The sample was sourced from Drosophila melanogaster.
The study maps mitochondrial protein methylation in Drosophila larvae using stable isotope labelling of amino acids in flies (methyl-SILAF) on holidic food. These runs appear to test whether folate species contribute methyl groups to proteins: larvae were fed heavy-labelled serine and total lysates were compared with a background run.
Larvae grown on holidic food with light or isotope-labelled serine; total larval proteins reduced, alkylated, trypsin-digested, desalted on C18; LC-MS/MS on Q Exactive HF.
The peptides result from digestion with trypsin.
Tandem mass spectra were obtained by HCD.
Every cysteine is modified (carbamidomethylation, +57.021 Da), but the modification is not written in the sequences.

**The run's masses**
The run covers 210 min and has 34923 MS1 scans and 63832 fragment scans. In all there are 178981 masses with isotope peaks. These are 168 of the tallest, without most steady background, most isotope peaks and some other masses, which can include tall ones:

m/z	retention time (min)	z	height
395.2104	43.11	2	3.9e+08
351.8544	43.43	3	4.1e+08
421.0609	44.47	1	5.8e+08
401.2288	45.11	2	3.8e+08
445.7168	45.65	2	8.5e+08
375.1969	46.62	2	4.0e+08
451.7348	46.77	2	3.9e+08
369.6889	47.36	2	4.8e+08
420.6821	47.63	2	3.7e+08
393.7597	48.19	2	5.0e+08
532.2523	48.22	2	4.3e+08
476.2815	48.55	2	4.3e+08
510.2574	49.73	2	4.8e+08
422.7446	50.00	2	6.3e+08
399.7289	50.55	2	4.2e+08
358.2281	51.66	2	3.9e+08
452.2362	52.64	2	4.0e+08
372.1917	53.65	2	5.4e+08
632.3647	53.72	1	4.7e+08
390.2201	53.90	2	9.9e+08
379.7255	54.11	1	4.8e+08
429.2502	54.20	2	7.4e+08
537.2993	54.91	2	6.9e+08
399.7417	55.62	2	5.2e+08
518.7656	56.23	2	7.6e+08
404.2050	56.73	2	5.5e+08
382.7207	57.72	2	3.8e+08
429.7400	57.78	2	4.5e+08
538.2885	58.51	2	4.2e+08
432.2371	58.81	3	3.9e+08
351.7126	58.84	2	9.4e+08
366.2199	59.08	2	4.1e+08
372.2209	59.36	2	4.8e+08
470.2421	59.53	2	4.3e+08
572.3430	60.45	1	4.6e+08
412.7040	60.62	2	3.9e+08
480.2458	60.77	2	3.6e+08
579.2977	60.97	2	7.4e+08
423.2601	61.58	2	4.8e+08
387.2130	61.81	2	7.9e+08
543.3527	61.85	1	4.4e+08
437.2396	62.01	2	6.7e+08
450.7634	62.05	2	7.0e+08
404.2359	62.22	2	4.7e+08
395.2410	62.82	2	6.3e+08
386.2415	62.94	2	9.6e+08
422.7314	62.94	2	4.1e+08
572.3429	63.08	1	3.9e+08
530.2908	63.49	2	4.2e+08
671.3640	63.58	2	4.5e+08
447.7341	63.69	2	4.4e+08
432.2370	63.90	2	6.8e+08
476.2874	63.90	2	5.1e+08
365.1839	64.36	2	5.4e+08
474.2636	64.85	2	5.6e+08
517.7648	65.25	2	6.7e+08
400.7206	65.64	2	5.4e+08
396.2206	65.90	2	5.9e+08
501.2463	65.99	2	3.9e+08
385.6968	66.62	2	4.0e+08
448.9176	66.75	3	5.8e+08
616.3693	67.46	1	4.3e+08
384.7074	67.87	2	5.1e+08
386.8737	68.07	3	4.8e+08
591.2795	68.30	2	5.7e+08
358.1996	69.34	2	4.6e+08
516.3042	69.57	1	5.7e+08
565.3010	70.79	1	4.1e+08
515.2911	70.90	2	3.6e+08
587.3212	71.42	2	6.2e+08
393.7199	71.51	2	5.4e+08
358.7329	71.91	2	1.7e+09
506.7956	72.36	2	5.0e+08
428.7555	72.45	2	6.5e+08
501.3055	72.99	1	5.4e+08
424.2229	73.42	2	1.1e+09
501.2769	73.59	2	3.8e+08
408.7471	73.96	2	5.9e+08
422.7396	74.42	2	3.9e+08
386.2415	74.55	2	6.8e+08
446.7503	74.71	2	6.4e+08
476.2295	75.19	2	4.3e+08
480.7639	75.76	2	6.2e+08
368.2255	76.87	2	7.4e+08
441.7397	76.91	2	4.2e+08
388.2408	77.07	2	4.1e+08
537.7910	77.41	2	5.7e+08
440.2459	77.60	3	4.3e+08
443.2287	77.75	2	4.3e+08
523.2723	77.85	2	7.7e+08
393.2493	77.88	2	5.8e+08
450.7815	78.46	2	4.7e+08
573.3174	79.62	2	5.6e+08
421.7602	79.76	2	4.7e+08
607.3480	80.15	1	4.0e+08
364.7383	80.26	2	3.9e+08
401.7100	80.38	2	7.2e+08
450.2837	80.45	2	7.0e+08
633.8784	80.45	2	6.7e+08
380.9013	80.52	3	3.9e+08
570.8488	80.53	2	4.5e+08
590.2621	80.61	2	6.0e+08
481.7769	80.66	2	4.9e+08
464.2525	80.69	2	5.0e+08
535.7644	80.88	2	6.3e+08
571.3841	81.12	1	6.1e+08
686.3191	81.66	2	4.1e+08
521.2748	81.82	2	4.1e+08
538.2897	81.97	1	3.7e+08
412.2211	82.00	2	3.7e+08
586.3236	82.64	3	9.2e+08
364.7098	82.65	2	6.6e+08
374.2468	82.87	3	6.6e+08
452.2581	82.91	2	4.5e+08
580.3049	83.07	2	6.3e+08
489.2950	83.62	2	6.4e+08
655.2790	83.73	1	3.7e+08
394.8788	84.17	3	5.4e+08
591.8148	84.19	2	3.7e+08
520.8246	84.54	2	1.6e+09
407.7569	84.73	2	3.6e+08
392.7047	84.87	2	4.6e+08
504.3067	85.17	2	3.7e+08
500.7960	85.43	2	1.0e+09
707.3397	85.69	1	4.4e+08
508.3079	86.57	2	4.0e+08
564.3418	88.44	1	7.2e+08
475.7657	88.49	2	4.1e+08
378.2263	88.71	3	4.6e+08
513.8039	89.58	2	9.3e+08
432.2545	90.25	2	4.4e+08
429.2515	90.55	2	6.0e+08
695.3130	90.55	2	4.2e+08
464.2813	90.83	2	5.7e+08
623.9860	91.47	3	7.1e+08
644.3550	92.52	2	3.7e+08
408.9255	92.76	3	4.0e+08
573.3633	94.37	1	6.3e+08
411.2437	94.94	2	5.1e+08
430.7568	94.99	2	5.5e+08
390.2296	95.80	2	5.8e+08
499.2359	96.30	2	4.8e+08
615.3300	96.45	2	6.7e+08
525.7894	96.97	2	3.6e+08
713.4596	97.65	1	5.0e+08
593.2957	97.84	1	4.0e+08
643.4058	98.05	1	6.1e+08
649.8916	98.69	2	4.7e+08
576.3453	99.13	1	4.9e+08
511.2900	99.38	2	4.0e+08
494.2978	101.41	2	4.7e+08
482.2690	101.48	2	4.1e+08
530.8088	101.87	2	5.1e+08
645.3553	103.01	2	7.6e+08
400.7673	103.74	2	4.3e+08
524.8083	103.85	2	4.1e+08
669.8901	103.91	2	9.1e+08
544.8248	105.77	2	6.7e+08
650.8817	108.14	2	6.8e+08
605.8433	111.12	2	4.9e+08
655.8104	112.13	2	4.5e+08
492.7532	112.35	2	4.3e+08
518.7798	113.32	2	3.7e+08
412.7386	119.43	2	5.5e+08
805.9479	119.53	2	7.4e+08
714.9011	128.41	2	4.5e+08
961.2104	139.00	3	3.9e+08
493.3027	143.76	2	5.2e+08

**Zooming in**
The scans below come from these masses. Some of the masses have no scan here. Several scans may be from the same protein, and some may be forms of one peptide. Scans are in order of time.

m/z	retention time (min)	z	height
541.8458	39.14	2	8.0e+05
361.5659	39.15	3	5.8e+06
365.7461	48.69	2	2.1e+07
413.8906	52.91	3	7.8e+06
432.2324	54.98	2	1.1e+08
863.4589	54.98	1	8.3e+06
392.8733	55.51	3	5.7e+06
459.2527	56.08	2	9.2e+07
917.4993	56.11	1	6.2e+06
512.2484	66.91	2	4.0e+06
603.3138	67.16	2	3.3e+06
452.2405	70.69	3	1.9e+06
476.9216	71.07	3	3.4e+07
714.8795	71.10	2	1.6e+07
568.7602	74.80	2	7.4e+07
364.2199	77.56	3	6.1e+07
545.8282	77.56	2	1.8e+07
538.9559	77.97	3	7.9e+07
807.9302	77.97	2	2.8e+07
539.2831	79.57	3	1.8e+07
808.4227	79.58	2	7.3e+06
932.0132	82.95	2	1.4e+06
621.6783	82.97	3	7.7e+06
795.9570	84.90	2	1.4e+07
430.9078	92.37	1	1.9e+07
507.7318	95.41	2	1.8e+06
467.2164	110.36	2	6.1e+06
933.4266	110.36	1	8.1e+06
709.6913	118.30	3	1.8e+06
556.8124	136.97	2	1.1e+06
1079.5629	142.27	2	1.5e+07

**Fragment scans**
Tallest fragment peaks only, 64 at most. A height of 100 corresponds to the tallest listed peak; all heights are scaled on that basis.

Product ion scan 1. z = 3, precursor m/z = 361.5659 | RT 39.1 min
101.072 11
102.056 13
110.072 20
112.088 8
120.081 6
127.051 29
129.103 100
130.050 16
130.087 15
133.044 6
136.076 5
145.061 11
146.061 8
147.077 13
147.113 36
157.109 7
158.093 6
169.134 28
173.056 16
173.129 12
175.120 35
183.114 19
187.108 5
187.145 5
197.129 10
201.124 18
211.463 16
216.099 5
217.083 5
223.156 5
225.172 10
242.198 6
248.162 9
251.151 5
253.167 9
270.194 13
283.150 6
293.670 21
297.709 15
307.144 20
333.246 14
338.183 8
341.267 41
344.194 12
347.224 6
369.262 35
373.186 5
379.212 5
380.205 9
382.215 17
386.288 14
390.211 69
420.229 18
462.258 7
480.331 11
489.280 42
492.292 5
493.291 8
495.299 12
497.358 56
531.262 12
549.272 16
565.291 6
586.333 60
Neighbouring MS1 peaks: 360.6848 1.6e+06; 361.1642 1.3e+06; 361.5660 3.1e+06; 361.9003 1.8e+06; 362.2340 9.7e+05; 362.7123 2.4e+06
ID: RLVKPVSQR
Certainty: 99%
From: EG:63B12.11 protein (EG:63B12.11, O97419)
Fragment annotation: y1 (175.120), y3 (390.211), y4 (489.280), y5 (586.333), y5(2+) (293.670), b2 (270.194), b3 (369.262), b4 (497.358), b5(2+) (297.709), y1-H2O (157.109), y1-NH3 (158.093), y3-NH3 (373.186), b2-NH3 (253.167), b4-NH3 (480.331), a2 (242.198), a3 (341.267), immonium Q (101.072), immonium R-NH3 (112.088)

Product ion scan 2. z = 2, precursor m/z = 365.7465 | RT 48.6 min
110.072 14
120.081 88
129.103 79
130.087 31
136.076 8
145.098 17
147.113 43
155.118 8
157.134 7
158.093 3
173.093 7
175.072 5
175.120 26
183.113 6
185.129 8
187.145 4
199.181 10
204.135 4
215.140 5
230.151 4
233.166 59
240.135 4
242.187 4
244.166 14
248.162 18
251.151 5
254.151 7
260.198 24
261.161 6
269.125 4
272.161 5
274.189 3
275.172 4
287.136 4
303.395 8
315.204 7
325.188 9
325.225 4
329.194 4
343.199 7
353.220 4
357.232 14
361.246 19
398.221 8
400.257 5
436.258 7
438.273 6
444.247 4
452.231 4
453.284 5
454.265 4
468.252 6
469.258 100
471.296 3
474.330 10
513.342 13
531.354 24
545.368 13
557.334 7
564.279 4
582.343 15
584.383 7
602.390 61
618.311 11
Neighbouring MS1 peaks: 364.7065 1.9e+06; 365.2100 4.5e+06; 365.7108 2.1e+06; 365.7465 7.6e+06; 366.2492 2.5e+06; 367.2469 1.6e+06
ID: KAGLTLK
Certainty: 99%
From: acetyl-CoA C-acyltransferase (Mtpbeta, Q9W1H8)
Fragment annotation: y1 (147.113), y2 (260.198), y3 (361.246), y4 (474.330), y5 (531.354), y6 (602.390), b5 (471.296), b6 (584.383), y1-H2O (129.103), y1-NH3 (130.087), y2-H2O (242.187), y5-H2O (513.342), b2-NH3 (183.113), b3-NH3 (240.135), b4-NH3 (353.220), b5-H2O (453.284), b5-NH3 (454.265), precursor-NH3(2+) (357.232), int. GLT-H2O (254.151), int. GLT (272.161), int. AGLT (343.199)

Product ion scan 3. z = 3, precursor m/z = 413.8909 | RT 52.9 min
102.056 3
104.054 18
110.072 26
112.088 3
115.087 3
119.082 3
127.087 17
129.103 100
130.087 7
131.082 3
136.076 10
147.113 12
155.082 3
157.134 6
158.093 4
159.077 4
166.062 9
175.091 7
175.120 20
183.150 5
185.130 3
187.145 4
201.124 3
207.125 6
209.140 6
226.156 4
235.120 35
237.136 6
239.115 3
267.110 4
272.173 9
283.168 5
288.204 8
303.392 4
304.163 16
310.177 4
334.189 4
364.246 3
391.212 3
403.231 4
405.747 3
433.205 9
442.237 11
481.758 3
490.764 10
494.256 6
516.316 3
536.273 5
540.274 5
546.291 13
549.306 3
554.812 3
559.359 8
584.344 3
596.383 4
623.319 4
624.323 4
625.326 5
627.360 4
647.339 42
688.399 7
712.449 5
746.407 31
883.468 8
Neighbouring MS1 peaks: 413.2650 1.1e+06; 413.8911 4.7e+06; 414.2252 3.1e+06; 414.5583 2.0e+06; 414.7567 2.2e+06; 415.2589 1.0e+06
ID: MKPHVTIEER
Certainty: 99%
From: EG:63B12.11 protein (EG:63B12.11, O97419)
Fragment annotation: y1 (175.120), y2 (304.163), y3 (433.205), y4 (546.291), y5 (647.339), y6 (746.407), y7 (883.468), y7(2+) (442.237), y8(2+) (490.764), y9(2+) (554.812), b4 (494.256), y1-NH3 (158.093), y8-H2O(2+) (481.758), b4-NH3(2+) (239.115), int. PHV (334.189), immonium E (102.056), immonium M (104.054), immonium H (110.072), immonium R-NH3 (112.088)

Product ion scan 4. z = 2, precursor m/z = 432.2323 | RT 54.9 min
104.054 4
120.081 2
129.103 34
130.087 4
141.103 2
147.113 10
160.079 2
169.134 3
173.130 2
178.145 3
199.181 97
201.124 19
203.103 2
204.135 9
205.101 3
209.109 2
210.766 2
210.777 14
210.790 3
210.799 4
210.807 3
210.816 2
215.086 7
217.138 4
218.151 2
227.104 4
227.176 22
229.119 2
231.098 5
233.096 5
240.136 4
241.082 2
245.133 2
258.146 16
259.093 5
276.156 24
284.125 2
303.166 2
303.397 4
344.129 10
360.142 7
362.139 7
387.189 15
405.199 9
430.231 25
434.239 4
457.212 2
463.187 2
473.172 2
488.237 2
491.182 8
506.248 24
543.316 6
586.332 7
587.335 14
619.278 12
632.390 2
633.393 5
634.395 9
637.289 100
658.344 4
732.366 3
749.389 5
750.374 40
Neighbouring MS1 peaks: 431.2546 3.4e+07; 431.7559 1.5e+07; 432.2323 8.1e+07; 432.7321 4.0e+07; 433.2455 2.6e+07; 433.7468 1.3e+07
ID: IIMTEEK
Certainty: 99%
From: acetyl-CoA C-acyltransferase (Mtpbeta, Q9W1H8)
Fragment annotation: y1 (147.113), y2 (276.156), y3 (405.199), y4 (506.248), y5 (637.289), y6 (750.374), b2 (227.176), y1-H2O (129.103), y1-NH3 (130.087), y2-H2O (258.146), y3-H2O (387.189), y4-H2O (488.237), y5-H2O (619.278), y6-H2O (732.366), a2 (199.181), int. TE-CO (203.103), int. MT-CO (205.101), int. MT-H2O (215.086), int. IM-CO (217.138), int. TE (231.098), int. MT (233.096), int. EE-H2O (241.082), int. IM (245.133), int. EE (259.093), int. MTE-H2O (344.129), int. TEE (360.142), int. MTE (362.139), int. MTEE (491.182), immonium M (104.054)

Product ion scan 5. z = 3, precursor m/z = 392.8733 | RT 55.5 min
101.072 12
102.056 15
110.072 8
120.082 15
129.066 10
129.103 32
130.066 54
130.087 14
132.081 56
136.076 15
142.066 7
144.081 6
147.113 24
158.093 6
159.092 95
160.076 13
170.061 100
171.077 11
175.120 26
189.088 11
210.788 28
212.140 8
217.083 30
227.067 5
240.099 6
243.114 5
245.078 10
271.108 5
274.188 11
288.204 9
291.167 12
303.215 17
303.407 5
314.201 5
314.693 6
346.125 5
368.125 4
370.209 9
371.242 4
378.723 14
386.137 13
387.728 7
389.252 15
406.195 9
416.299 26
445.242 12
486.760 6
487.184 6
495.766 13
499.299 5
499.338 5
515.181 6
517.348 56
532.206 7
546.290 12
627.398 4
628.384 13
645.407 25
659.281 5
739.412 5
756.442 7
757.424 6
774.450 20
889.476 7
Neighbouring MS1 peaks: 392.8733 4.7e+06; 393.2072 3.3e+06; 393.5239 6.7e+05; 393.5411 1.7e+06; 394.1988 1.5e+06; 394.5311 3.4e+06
ID: WTDEQTLRK
Certainty: 99%
From: EG:63B12.11 protein (EG:63B12.11, O97419)
Fragment annotation: y1 (147.113), y2 (303.215), y3 (416.299), y4 (517.348), y5 (645.407), y6 (774.450), y6(2+) (387.728), y7 (889.476), y7(2+) (445.242), y8(2+) (495.766), b4 (532.206), y1-H2O (129.103), y1-NH3 (130.087), y4-H2O (499.338), y5-H2O (627.398), y5-NH3 (628.384), y5-H2O(2+) (314.201), y5-NH3(2+) (314.693), y6-H2O (756.442), y6-NH3 (757.424), y6-H2O(2+) (378.723), y8-H2O(2+) (486.760), int. TDE (346.125), int. TLR (371.242), int. QTLR (499.299), immonium Q (101.072), immonium E (102.056), immonium W (159.092)

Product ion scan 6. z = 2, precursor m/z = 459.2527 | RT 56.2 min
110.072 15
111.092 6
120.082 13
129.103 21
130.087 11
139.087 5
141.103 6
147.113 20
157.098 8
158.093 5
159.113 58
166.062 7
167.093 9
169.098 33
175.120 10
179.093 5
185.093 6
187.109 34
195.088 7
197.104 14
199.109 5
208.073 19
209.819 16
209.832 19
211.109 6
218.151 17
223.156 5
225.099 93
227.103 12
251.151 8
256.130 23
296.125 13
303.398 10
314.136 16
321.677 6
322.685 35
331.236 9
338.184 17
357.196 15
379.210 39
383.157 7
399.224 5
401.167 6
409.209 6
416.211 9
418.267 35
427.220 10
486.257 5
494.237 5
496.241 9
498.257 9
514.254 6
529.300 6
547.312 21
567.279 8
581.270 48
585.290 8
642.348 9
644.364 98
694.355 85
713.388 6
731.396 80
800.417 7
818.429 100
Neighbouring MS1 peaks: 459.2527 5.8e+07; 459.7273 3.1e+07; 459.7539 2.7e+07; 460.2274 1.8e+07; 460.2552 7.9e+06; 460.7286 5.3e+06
ID: VSSPESLAK
Certainty: 99%
From: acetyl-CoA C-acyltransferase (Mtpbeta, Q9W1H8)
Fragment annotation: y1 (147.113), y2 (218.151), y3 (331.236), y4 (418.267), y5 (547.312), y6 (644.364), y6(2+) (322.685), y7 (731.396), y8 (818.429), b2 (187.109), y1-H2O (129.103), y1-NH3 (130.087), y5-H2O (529.300), y7-H2O (713.388), y7-H2O(2+) (357.196), y8-H2O (800.417), b2-H2O (169.098), b3-H2O (256.130), a2 (159.113), int. SP-CO (157.098), int. SP (185.093), int. PE-CO (199.109), int. PE (227.103), int. SPE-H2O (296.125), int. SPE (314.136), int. SSPE (401.167), int. PESL (427.220), int. PESLA (498.257)
Probably mixed in: SHLSDFGR, charge 2, m/z 459.73; its peaks: y1 (175.120), b2 (225.099), b3 (338.184), y3 (379.210), y4 (494.237), y5 (581.270), y6 (694.355)

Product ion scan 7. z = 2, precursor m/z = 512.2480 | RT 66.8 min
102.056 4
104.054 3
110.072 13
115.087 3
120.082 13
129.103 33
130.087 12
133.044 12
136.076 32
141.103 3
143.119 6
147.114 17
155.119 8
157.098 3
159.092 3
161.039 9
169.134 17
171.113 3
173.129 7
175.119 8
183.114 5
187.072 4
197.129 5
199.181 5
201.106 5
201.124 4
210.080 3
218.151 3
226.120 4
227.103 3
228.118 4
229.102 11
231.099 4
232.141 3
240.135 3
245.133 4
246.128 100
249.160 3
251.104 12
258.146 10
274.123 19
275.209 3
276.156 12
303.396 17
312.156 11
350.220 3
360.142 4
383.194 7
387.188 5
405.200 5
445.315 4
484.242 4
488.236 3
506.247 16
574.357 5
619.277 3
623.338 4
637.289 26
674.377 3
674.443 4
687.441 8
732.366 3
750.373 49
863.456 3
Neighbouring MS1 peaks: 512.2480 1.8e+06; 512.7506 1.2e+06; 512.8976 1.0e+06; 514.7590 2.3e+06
Relative to scan 4, this peptide measures about 160.03 Da heavier. The peaks in common include scan 4's y1, y2, y3, y4, y5 and y6.
ID: CIIMTEEK
Certainty: 99%
From: acetyl-CoA C-acyltransferase (Mtpbeta, Q9W1H8)
Fragment annotation: y1 (147.114), y2 (276.156), y3 (405.200), y4 (506.247), y5 (637.289), y6 (750.373), y7 (863.456), b2 (274.123), y1-H2O (129.103), y1-NH3 (130.087), y2-H2O (258.146), y3-H2O (387.188), y4-H2O (488.236), y5-H2O (619.277), y6-H2O (732.366), a1 (133.044), a2 (246.128), int. TE (231.099), int. IM (245.133), int. TEE (360.142), immonium E (102.056), immonium M (104.054)

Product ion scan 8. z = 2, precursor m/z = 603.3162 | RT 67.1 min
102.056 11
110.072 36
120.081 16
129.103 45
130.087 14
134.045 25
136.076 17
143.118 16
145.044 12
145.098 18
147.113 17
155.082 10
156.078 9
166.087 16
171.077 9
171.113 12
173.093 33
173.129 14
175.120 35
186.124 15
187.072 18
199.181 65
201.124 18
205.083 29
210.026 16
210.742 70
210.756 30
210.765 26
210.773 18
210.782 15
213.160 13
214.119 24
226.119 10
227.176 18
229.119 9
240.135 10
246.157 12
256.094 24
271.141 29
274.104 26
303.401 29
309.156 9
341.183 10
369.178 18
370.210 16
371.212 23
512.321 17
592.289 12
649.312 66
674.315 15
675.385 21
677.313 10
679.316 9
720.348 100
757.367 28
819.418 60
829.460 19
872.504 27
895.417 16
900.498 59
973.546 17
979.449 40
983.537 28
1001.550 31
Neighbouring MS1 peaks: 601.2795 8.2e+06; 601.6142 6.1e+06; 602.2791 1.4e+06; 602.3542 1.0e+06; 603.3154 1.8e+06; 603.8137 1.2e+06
ID: LIERYPGATAD
Certainty: 99%
From: acetyl-CoA C-acyltransferase (Mtpbeta, Q9W1H8)
Fragment annotation: y1 (134.045), y2 (205.083), y9 (979.449), b2 (227.176), b4 (512.321), b5 (675.385), b7 (829.460), b8 (900.498), b9 (1001.550), y2-H2O (187.072), b9-H2O (983.537), a2 (199.181), a8 (872.504), a9 (973.546), int. PGA (226.119), immonium E (102.056), immonium Y (136.076)

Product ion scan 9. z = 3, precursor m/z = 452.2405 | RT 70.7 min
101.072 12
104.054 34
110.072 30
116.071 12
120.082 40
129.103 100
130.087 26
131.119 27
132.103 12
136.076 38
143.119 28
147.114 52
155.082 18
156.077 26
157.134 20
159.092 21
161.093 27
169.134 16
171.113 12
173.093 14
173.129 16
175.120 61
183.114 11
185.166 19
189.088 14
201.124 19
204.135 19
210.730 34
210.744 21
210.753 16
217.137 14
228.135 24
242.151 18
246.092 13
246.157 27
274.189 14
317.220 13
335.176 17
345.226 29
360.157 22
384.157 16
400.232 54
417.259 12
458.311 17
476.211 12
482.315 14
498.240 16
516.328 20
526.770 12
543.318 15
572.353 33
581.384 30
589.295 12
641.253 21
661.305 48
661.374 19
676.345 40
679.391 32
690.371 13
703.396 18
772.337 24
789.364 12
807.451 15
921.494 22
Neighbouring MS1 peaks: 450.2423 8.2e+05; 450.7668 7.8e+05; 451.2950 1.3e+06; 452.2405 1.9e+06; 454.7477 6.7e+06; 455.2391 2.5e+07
ID: TSLMNQYVNKR picked at isotope +1
Certainty: 90%
From: Ras-related protein Rab7 (Rab7, O76742)
Fragment annotation: y1 (175.120), y3 (417.259), y4 (516.328), y5 (679.391), y6 (807.451), y7 (921.494), y8(2+) (526.770), b2 (189.088), y3-NH3 (400.232), a2 (161.093), immonium Q (101.072), immonium M (104.054), immonium Y (136.076)

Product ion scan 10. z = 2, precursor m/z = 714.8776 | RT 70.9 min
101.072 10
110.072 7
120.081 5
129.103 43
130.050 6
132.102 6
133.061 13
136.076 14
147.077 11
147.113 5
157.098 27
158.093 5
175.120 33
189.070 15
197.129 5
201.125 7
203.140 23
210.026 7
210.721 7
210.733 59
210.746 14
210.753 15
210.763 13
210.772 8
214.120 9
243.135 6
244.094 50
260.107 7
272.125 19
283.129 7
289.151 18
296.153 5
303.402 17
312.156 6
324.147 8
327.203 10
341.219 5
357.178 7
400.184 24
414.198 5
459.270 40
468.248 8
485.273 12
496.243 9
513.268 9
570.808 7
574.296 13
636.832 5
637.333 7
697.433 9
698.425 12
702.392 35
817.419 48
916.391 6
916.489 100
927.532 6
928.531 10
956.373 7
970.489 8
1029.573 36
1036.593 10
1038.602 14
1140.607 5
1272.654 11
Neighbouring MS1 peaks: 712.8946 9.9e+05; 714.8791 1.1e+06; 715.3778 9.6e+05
ID: GVDQIVDKDNGIR
Certainty: 99%
From: acetyl-CoA C-acyltransferase (Mtpbeta, Q9W1H8)
Fragment annotation: y1 (175.120), y4 (459.270), y5 (574.296), y6 (702.392), y7 (817.419), y8 (916.489), y9 (1029.573), y11 (1272.654), y11(2+) (636.832), b2 (157.098), b3 (272.125), b4 (400.184), b5 (513.268), b9 (970.489), y1-NH3 (158.093), y10-NH3 (1140.607), y10-NH3(2+) (570.808), b5-NH3 (496.243), a2 (129.103), a5 (485.273), int. DQ (244.094), int. QIV (341.219), int. DQI (357.178), immonium Q (101.072), y11(2+) isotope (637.333)

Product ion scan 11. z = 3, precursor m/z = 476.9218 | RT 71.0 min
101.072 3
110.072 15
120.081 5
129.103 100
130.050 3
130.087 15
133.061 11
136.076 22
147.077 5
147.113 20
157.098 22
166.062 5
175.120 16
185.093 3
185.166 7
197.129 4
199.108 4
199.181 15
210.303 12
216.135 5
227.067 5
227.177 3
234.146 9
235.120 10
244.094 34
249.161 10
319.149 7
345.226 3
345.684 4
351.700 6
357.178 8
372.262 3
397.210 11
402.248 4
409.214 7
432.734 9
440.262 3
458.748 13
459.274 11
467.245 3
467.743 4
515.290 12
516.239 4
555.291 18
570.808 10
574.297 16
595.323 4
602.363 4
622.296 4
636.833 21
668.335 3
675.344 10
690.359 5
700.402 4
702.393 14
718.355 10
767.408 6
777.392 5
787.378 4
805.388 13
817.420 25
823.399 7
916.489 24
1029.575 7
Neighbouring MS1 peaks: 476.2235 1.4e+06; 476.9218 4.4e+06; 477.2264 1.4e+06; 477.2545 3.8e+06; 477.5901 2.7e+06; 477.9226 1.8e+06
Same neutral mass as scan 10, in a different charge state and at about the same time. Recurring here: scan 10's y1, y4, y5, y6, y7, y8, y9 and y11(2+).
ID: GVDQIVDKDNGIR
Certainty: 99%
From: acetyl-CoA C-acyltransferase (Mtpbeta, Q9W1H8)
Fragment annotation: y1 (175.120), y3 (345.226), y4 (459.274), y5 (574.297), y6 (702.393), y6(2+) (351.700), y7 (817.420), y7(2+) (409.214), y8 (916.489), y8(2+) (458.748), y9 (1029.575), y9(2+) (515.290), y11(2+) (636.833), b2 (157.098), y10-NH3(2+) (570.808), a2 (129.103), int. DQ (244.094), int. DQI (357.178), immonium Q (101.072)

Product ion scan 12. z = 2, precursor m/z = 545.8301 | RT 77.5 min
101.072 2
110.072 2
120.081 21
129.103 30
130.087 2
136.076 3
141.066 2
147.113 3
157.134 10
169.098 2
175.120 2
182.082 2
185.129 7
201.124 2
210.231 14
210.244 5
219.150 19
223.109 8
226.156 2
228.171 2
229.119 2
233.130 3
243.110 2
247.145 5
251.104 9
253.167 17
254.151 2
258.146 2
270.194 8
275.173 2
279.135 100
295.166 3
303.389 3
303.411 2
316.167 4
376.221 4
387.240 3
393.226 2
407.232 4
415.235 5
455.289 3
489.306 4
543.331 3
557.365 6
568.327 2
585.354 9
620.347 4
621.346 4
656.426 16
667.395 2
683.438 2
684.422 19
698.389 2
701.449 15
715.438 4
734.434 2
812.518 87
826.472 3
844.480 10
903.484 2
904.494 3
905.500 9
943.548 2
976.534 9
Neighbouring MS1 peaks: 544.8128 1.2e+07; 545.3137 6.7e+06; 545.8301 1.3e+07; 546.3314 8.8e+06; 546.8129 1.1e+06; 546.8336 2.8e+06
ID: LRPAFVKPY
Certainty: 90%
From: acetyl-CoA C-acyltransferase (Mtpbeta, Q9W1H8)
Fragment annotation: y1 (182.082), y2 (279.135), y3 (407.232), b2 (270.194), b5 (585.354), b6 (684.422), b7 (812.518), b8(2+) (455.289), b2-NH3 (253.167), b5-NH3 (568.327), b6-NH3 (667.395), a6 (656.426), int. PA (169.098), int. FV-CO (219.150), int. KP (226.156), int. VK (228.171), int. FV (247.145), int. PAF (316.167), int. PAFV (415.235), int. PAFVK (543.331), immonium F (120.081), immonium Y (136.076)

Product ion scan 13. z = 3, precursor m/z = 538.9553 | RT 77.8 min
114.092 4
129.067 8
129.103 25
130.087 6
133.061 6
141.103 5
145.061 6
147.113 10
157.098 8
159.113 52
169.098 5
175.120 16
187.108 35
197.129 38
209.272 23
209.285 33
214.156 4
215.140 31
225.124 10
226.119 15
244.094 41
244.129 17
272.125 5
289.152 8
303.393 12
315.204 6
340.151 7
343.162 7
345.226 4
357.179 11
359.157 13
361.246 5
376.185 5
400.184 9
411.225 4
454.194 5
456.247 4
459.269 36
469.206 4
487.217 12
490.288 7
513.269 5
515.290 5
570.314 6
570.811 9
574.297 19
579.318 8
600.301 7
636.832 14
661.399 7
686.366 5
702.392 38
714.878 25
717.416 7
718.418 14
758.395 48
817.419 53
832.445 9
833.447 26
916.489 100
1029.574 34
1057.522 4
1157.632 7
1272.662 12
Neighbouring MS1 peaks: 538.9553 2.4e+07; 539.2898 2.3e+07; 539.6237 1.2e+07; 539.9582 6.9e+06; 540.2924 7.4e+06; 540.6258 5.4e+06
Against scan 11, this peptide measures about 186.10 Da heavier. The peaks in common include that scan's y4, y5, y6, y7, y8, y9, y9(2+) and y11(2+).
ID: VSGVDQIVDKDNGIR
Certainty: 99%
From: acetyl-CoA C-acyltransferase (Mtpbeta, Q9W1H8)
Fragment annotation: y1 (175.120), y3 (345.226), y4 (459.269), y5 (574.297), y6 (702.392), y7 (817.419), y8 (916.489), y9 (1029.574), y9(2+) (515.290), y10 (1157.632), y10(2+) (579.318), y11 (1272.662), y11(2+) (636.832), y12(2+) (686.366), y13(2+) (714.878), y14(2+) (758.395), b2 (187.108), b3 (244.129), y10-H2O(2+) (570.314), y10-NH3(2+) (570.811), b2-H2O (169.098), b3-H2O (226.119), a2 (159.113), int. GV-CO (129.103), int. SG (145.061), int. GV (157.098), int. DQ (244.094), int. GVD (272.125), int. VDQ (343.162), int. DQI (357.179), int. DKD (359.157), int. GVDQ (400.184), int. VDQI (456.247)
Probably mixed in: EIDGGLETIK, charge 2, m/z 537.79; its peaks: y1 (147.113), y3 (361.246), y4 (490.288), y7 (717.416), y8 (832.445)

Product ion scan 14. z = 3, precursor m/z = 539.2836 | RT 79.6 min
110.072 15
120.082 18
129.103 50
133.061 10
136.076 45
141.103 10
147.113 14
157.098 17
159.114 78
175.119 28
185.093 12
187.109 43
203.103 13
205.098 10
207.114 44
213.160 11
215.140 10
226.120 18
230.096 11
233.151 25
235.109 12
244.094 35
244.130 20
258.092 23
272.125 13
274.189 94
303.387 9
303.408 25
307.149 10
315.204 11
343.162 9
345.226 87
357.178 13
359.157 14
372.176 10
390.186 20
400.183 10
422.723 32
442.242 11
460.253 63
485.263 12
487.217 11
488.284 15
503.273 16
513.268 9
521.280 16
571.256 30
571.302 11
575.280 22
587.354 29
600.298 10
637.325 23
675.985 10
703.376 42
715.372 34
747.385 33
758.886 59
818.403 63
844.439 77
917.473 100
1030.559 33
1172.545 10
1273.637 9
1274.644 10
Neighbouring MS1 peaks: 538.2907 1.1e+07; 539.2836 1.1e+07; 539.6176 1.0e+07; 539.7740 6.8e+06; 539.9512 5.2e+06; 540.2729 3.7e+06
Relative to scan 13, this peptide measures about 0.98 Da heavier. The peaks in common include that scan's b2, b3, y1 and y3. Moved by the same mass: that scan's y4 to 460.253, y5 to 575.280, y6 to 703.376, y7 to 818.403, y8 to 917.473.
ID: VSGVDQIVDKDN(+0.98)GIR
Certainty: 99%
From: acetyl-CoA C-acyltransferase (Mtpbeta, Q9W1H8)
Fragment annotation: y1 (175.119), y3 (345.226), y4 (460.253), y5 (575.280), y6 (703.376), y7 (818.403), y8 (917.473), y9 (1030.559), y11 (1273.637), y11(2+) (637.325), y13(2+) (715.372), y14(2+) (758.886), b2 (187.109), b3 (244.130), b10(2+) (521.280), y4-H2O (442.242), y10-NH3(2+) (571.302), b3-H2O (226.120), a2 (159.114), int. GV-CO (129.103), int. GV (157.098), int. IV (213.160), int. DQ (244.094), int. GVD (272.125), int. VDQ (343.162), int. DQI (357.178), int. DKD (359.157), int. GVDQ (400.183), y11 isotope (1274.644)

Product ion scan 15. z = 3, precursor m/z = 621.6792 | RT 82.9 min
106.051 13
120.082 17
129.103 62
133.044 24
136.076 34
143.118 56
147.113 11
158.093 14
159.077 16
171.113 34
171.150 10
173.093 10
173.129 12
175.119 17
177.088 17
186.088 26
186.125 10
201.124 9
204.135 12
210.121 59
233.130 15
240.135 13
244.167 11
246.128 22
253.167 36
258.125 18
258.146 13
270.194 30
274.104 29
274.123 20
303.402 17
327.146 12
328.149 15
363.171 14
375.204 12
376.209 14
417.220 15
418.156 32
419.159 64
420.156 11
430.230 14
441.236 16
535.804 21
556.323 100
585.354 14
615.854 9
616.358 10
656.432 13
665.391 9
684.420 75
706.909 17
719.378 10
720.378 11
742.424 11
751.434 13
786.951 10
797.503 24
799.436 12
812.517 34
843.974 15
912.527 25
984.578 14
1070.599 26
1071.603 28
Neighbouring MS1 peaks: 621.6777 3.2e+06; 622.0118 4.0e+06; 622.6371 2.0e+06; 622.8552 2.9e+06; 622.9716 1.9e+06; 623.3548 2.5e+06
Against scan 12, the neutral mass is about 772.37 Da heavier. Recurring here: that scan's b2, b5, b6 and b7.
ID: LRPAFVKPYGTVTAANAS
Certainty: 99%
From: acetyl-CoA C-acyltransferase (Mtpbeta, Q9W1H8)
Fragment annotation: y1 (106.051), y2 (177.088), b2 (270.194), b5 (585.354), b6 (684.420), b7 (812.517), b11(2+) (615.854), b12(2+) (665.391), b14(2+) (751.434), b15(2+) (786.951), b16(2+) (843.974), y2-H2O (159.077), y3-NH3 (274.104), b2-NH3 (253.167), b3-H2O(2+) (175.119), b10-H2O(2+) (556.323), b13-H2O(2+) (706.909), b14-H2O(2+) (742.424), a6 (656.432), int. GTV-H2O (240.135), int. GTV (258.146), immonium F (120.082), immonium Y (136.076), b11(2+) isotope (616.358)

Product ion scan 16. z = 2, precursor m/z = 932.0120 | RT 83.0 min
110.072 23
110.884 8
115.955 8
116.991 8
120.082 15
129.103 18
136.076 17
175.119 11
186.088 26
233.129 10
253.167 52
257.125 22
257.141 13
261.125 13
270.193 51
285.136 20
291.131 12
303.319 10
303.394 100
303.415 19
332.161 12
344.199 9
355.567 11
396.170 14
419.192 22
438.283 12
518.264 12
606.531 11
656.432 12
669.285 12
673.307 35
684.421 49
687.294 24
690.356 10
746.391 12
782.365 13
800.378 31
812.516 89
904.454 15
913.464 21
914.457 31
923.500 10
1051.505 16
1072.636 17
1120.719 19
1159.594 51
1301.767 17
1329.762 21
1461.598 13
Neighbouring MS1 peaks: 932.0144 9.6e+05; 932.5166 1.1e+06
Same neutral mass as scan 15, at another charge and at about the same time. Shared peaks include scan 15's b2, b6 and b7.
ID: LRPAFVKPYGTVTAANAS
Certainty: 90%
From: acetyl-CoA C-acyltransferase (Mtpbeta, Q9W1H8)
Fragment annotation: y3 (291.131), y11 (1051.505), b2 (270.193), b4 (438.283), b6 (684.421), b7 (812.516), b9 (1072.636), b12 (1329.762), b2-NH3 (253.167), precursor-NH3(2+) (923.500), int. AAN (257.125), int. PYGT (419.192), int. PYGTV (518.264), immonium F (120.082), immonium Y (136.076)

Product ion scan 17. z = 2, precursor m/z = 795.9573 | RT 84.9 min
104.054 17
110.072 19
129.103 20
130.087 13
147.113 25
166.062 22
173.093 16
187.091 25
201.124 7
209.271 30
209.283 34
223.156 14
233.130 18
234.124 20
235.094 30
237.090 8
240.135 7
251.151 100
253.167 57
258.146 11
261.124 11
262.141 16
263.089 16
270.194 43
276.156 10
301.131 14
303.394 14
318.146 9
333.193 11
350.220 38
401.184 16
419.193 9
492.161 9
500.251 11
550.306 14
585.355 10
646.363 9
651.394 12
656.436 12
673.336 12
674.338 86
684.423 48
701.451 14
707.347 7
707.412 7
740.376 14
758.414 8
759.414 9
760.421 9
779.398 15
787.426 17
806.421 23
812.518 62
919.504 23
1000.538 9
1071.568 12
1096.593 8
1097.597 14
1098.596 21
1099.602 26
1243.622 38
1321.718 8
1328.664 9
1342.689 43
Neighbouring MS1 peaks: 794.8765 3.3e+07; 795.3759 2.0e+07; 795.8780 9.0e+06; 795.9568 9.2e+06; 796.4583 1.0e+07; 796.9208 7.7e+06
Against scan 16, this peptide measures about 272.11 Da lighter. The peaks in common include scan 16's b2, b6 and b7. Moved by the same mass: that scan's y11 to 779.398 (y8 here).
ID: LRPAFVKPYGTVTAA
Certainty: 75%
From: acetyl-CoA C-acyltransferase (Mtpbeta, Q9W1H8), if the peptide is right
Fragment annotation: y3 (262.141), y8 (779.398), y13 (1321.718), b2 (270.194), b5 (585.355), b6 (684.423), b7 (812.518), b2-NH3 (253.167), b3-NH3 (350.220), int. GTV-H2O (240.135), int. GTV (258.146), int. PYG (318.146), int. PYGT (419.193)

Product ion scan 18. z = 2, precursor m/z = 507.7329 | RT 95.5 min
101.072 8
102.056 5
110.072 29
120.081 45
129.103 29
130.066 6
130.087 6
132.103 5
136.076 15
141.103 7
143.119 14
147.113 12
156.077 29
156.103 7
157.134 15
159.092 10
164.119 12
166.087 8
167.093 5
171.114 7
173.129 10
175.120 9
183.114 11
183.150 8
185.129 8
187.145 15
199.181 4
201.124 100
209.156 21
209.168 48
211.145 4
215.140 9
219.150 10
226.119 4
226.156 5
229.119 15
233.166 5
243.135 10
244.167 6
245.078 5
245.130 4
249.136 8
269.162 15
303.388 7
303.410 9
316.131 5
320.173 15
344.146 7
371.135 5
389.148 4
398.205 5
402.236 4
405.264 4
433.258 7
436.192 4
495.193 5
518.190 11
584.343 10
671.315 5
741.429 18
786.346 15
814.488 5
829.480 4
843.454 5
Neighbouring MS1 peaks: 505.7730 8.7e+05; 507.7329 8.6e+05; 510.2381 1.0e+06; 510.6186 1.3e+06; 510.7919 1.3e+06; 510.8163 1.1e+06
ID: DIDSWEIH
Certainty: 95%
From: acetyl-CoA C-acyltransferase (Mtpbeta, Q9W1H8)
Fragment annotation: y1 (156.077), y2 (269.162), y3 (398.205), y5 (671.315), y6 (786.346), b2 (229.119), b3 (344.146), a2 (201.124), int. DSW-H2O (371.135), int. DSW (389.148), int. DSWE (518.190), immonium E (102.056), immonium H (110.072), immonium W (159.092)

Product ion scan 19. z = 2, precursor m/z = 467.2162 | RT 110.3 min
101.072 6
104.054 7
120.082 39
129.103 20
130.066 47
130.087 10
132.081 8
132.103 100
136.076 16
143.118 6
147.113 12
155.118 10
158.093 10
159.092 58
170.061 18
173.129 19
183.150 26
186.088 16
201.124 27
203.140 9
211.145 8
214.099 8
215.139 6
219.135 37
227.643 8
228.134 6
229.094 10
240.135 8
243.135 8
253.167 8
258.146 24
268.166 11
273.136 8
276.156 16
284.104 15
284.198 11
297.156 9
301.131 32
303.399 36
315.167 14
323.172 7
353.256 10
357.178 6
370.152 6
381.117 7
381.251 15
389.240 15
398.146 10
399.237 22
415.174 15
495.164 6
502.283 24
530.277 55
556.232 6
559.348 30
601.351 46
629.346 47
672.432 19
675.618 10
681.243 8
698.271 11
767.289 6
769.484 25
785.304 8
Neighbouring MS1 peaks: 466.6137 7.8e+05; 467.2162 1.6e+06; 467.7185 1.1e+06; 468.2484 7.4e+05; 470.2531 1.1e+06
ID: WNNWGGSL
Certainty: 98%
From: acetyl-CoA C-acyltransferase (Mtpbeta, Q9W1H8)
Fragment annotation: y1 (132.103), y2 (219.135), y3 (276.156), b2 (301.131), b3 (415.174), y2-H2O (201.124), y3-H2O (258.146), y4-H2O (315.167), b2-NH3 (284.104), b3-NH3 (398.146), b6-NH3 (698.271), b7-NH3 (785.304), a2 (273.136), immonium W (159.092)

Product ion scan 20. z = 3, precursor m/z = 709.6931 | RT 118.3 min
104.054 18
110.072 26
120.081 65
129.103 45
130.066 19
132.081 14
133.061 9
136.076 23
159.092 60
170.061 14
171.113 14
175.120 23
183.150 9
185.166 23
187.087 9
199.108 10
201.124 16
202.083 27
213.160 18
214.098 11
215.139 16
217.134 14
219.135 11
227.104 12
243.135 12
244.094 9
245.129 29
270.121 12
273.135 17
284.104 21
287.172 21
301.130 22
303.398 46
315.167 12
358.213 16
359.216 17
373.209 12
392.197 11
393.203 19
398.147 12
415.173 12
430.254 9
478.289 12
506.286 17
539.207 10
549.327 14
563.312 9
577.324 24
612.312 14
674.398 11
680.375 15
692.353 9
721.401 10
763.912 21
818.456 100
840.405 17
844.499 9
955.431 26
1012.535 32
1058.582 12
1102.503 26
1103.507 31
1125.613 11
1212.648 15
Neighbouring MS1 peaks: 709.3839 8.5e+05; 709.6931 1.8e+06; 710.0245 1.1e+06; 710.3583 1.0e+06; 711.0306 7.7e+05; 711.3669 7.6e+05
ID: WNNWGGSLSIGHPFAATGVR
Certainty: 90%
From: acetyl-CoA C-acyltransferase (Mtpbeta, Q9W1H8)
Fragment annotation: y1 (175.120), y7 (721.401), y8 (818.456), y10 (1012.535), y11 (1125.613), y11(2+) (563.312), y12 (1212.648), y16(2+) (763.912), b2 (301.130), b3 (415.173), b2-NH3 (284.104), b3-NH3 (398.147), a2 (273.135), immonium H (110.072), immonium F (120.081), immonium W (159.092)
Probably mixed in: SGGLFDCGSLTFR, charge 2, m/z 708.84; its peaks: b3 (202.083), b4 (315.167), y6 (680.375), y7 (840.405), y8 (955.431), y9 (1102.503)

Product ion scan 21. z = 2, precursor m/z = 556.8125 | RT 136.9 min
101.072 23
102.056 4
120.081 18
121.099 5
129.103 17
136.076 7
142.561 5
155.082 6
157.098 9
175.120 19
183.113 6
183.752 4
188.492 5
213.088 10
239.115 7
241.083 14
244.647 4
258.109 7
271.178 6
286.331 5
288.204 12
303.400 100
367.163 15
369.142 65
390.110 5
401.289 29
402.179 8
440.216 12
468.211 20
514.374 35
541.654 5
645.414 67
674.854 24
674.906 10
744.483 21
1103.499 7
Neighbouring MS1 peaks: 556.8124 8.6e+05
ID: (-17.03)-QEQVMLLLR
Certainty: 99%
From: EG:63B12.11 protein (EG:63B12.11, O97419)
Fragment annotation: y1 (175.120), y2 (288.204), y3 (401.289), y4 (514.374), y5 (645.414), y6 (744.483), b2 (241.083), b3 (369.142), b4 (468.211), y2-NH3 (271.178), a2 (213.088), a4 (440.216), int. EQ (258.109), immonium Q (101.072), immonium E (102.056)

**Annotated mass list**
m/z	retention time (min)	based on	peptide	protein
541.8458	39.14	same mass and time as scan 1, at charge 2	RLVKPVSQR	EG:63B12.11
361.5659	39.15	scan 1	RLVKPVSQR	EG:63B12.11
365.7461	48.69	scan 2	KAGLTLK	Mtpbeta
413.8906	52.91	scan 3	MKPHVTIEER	EG:63B12.11
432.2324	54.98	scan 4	IIMTEEK	Mtpbeta
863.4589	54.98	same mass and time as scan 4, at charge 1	IIMTEEK	Mtpbeta
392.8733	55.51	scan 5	WTDEQTLRK	EG:63B12.11
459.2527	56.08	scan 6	VSSPESLAK	Mtpbeta
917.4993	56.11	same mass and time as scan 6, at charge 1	VSSPESLAK	Mtpbeta
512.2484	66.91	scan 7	CIIMTEEK	Mtpbeta
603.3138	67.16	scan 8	LIERYPGATAD	Mtpbeta
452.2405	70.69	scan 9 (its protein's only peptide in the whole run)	TSLMNQYVNKR picked at isotope +1	Rab7 (rests on one peptide)
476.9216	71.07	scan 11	GVDQIVDKDNGIR	Mtpbeta
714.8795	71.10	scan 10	GVDQIVDKDNGIR	Mtpbeta
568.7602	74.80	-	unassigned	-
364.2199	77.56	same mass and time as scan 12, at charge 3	LRPAFVKPY	Mtpbeta
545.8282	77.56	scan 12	LRPAFVKPY	Mtpbeta
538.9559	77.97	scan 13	VSGVDQIVDKDNGIR	Mtpbeta
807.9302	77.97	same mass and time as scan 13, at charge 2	VSGVDQIVDKDNGIR	Mtpbeta
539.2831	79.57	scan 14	VSGVDQIVDKDN(+0.98)GIR	Mtpbeta
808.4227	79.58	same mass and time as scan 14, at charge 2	VSGVDQIVDKDN(+0.98)GIR	Mtpbeta
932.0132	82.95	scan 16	LRPAFVKPYGTVTAANAS	Mtpbeta
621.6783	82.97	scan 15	LRPAFVKPYGTVTAANAS	Mtpbeta
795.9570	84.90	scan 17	LRPAFVKPYGTVTAA (uncertain)	Mtpbeta, if the peptide is right
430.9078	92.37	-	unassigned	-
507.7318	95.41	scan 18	DIDSWEIH	Mtpbeta
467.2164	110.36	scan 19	WNNWGGSL	Mtpbeta
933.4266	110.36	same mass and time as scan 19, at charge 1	WNNWGGSL	Mtpbeta
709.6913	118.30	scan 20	WNNWGGSLSIGHPFAATGVR	Mtpbeta
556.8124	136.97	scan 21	(-17.03)-QEQVMLLLR	EG:63B12.11
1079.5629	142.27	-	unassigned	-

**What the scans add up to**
- Scans 1, 3, 5 and 21: 4 peptides of EG:63B12.11 protein (EG:63B12.11, O97419). These scans cover residues 23-31, 43-51 and 77-95 of its 106 residues.
- Scans 2, 4, 6, 7, 8, 10, 11, 12, 13, 14, 15, 16, 18, 19 and 20: 12 peptides of acetyl-CoA C-acyltransferase (Mtpbeta, Q9W1H8). These scans cover residues 259-300, 309-316, 356-370, 408-427 and 459-469 of its 469 residues. Scan 17 may belong here too.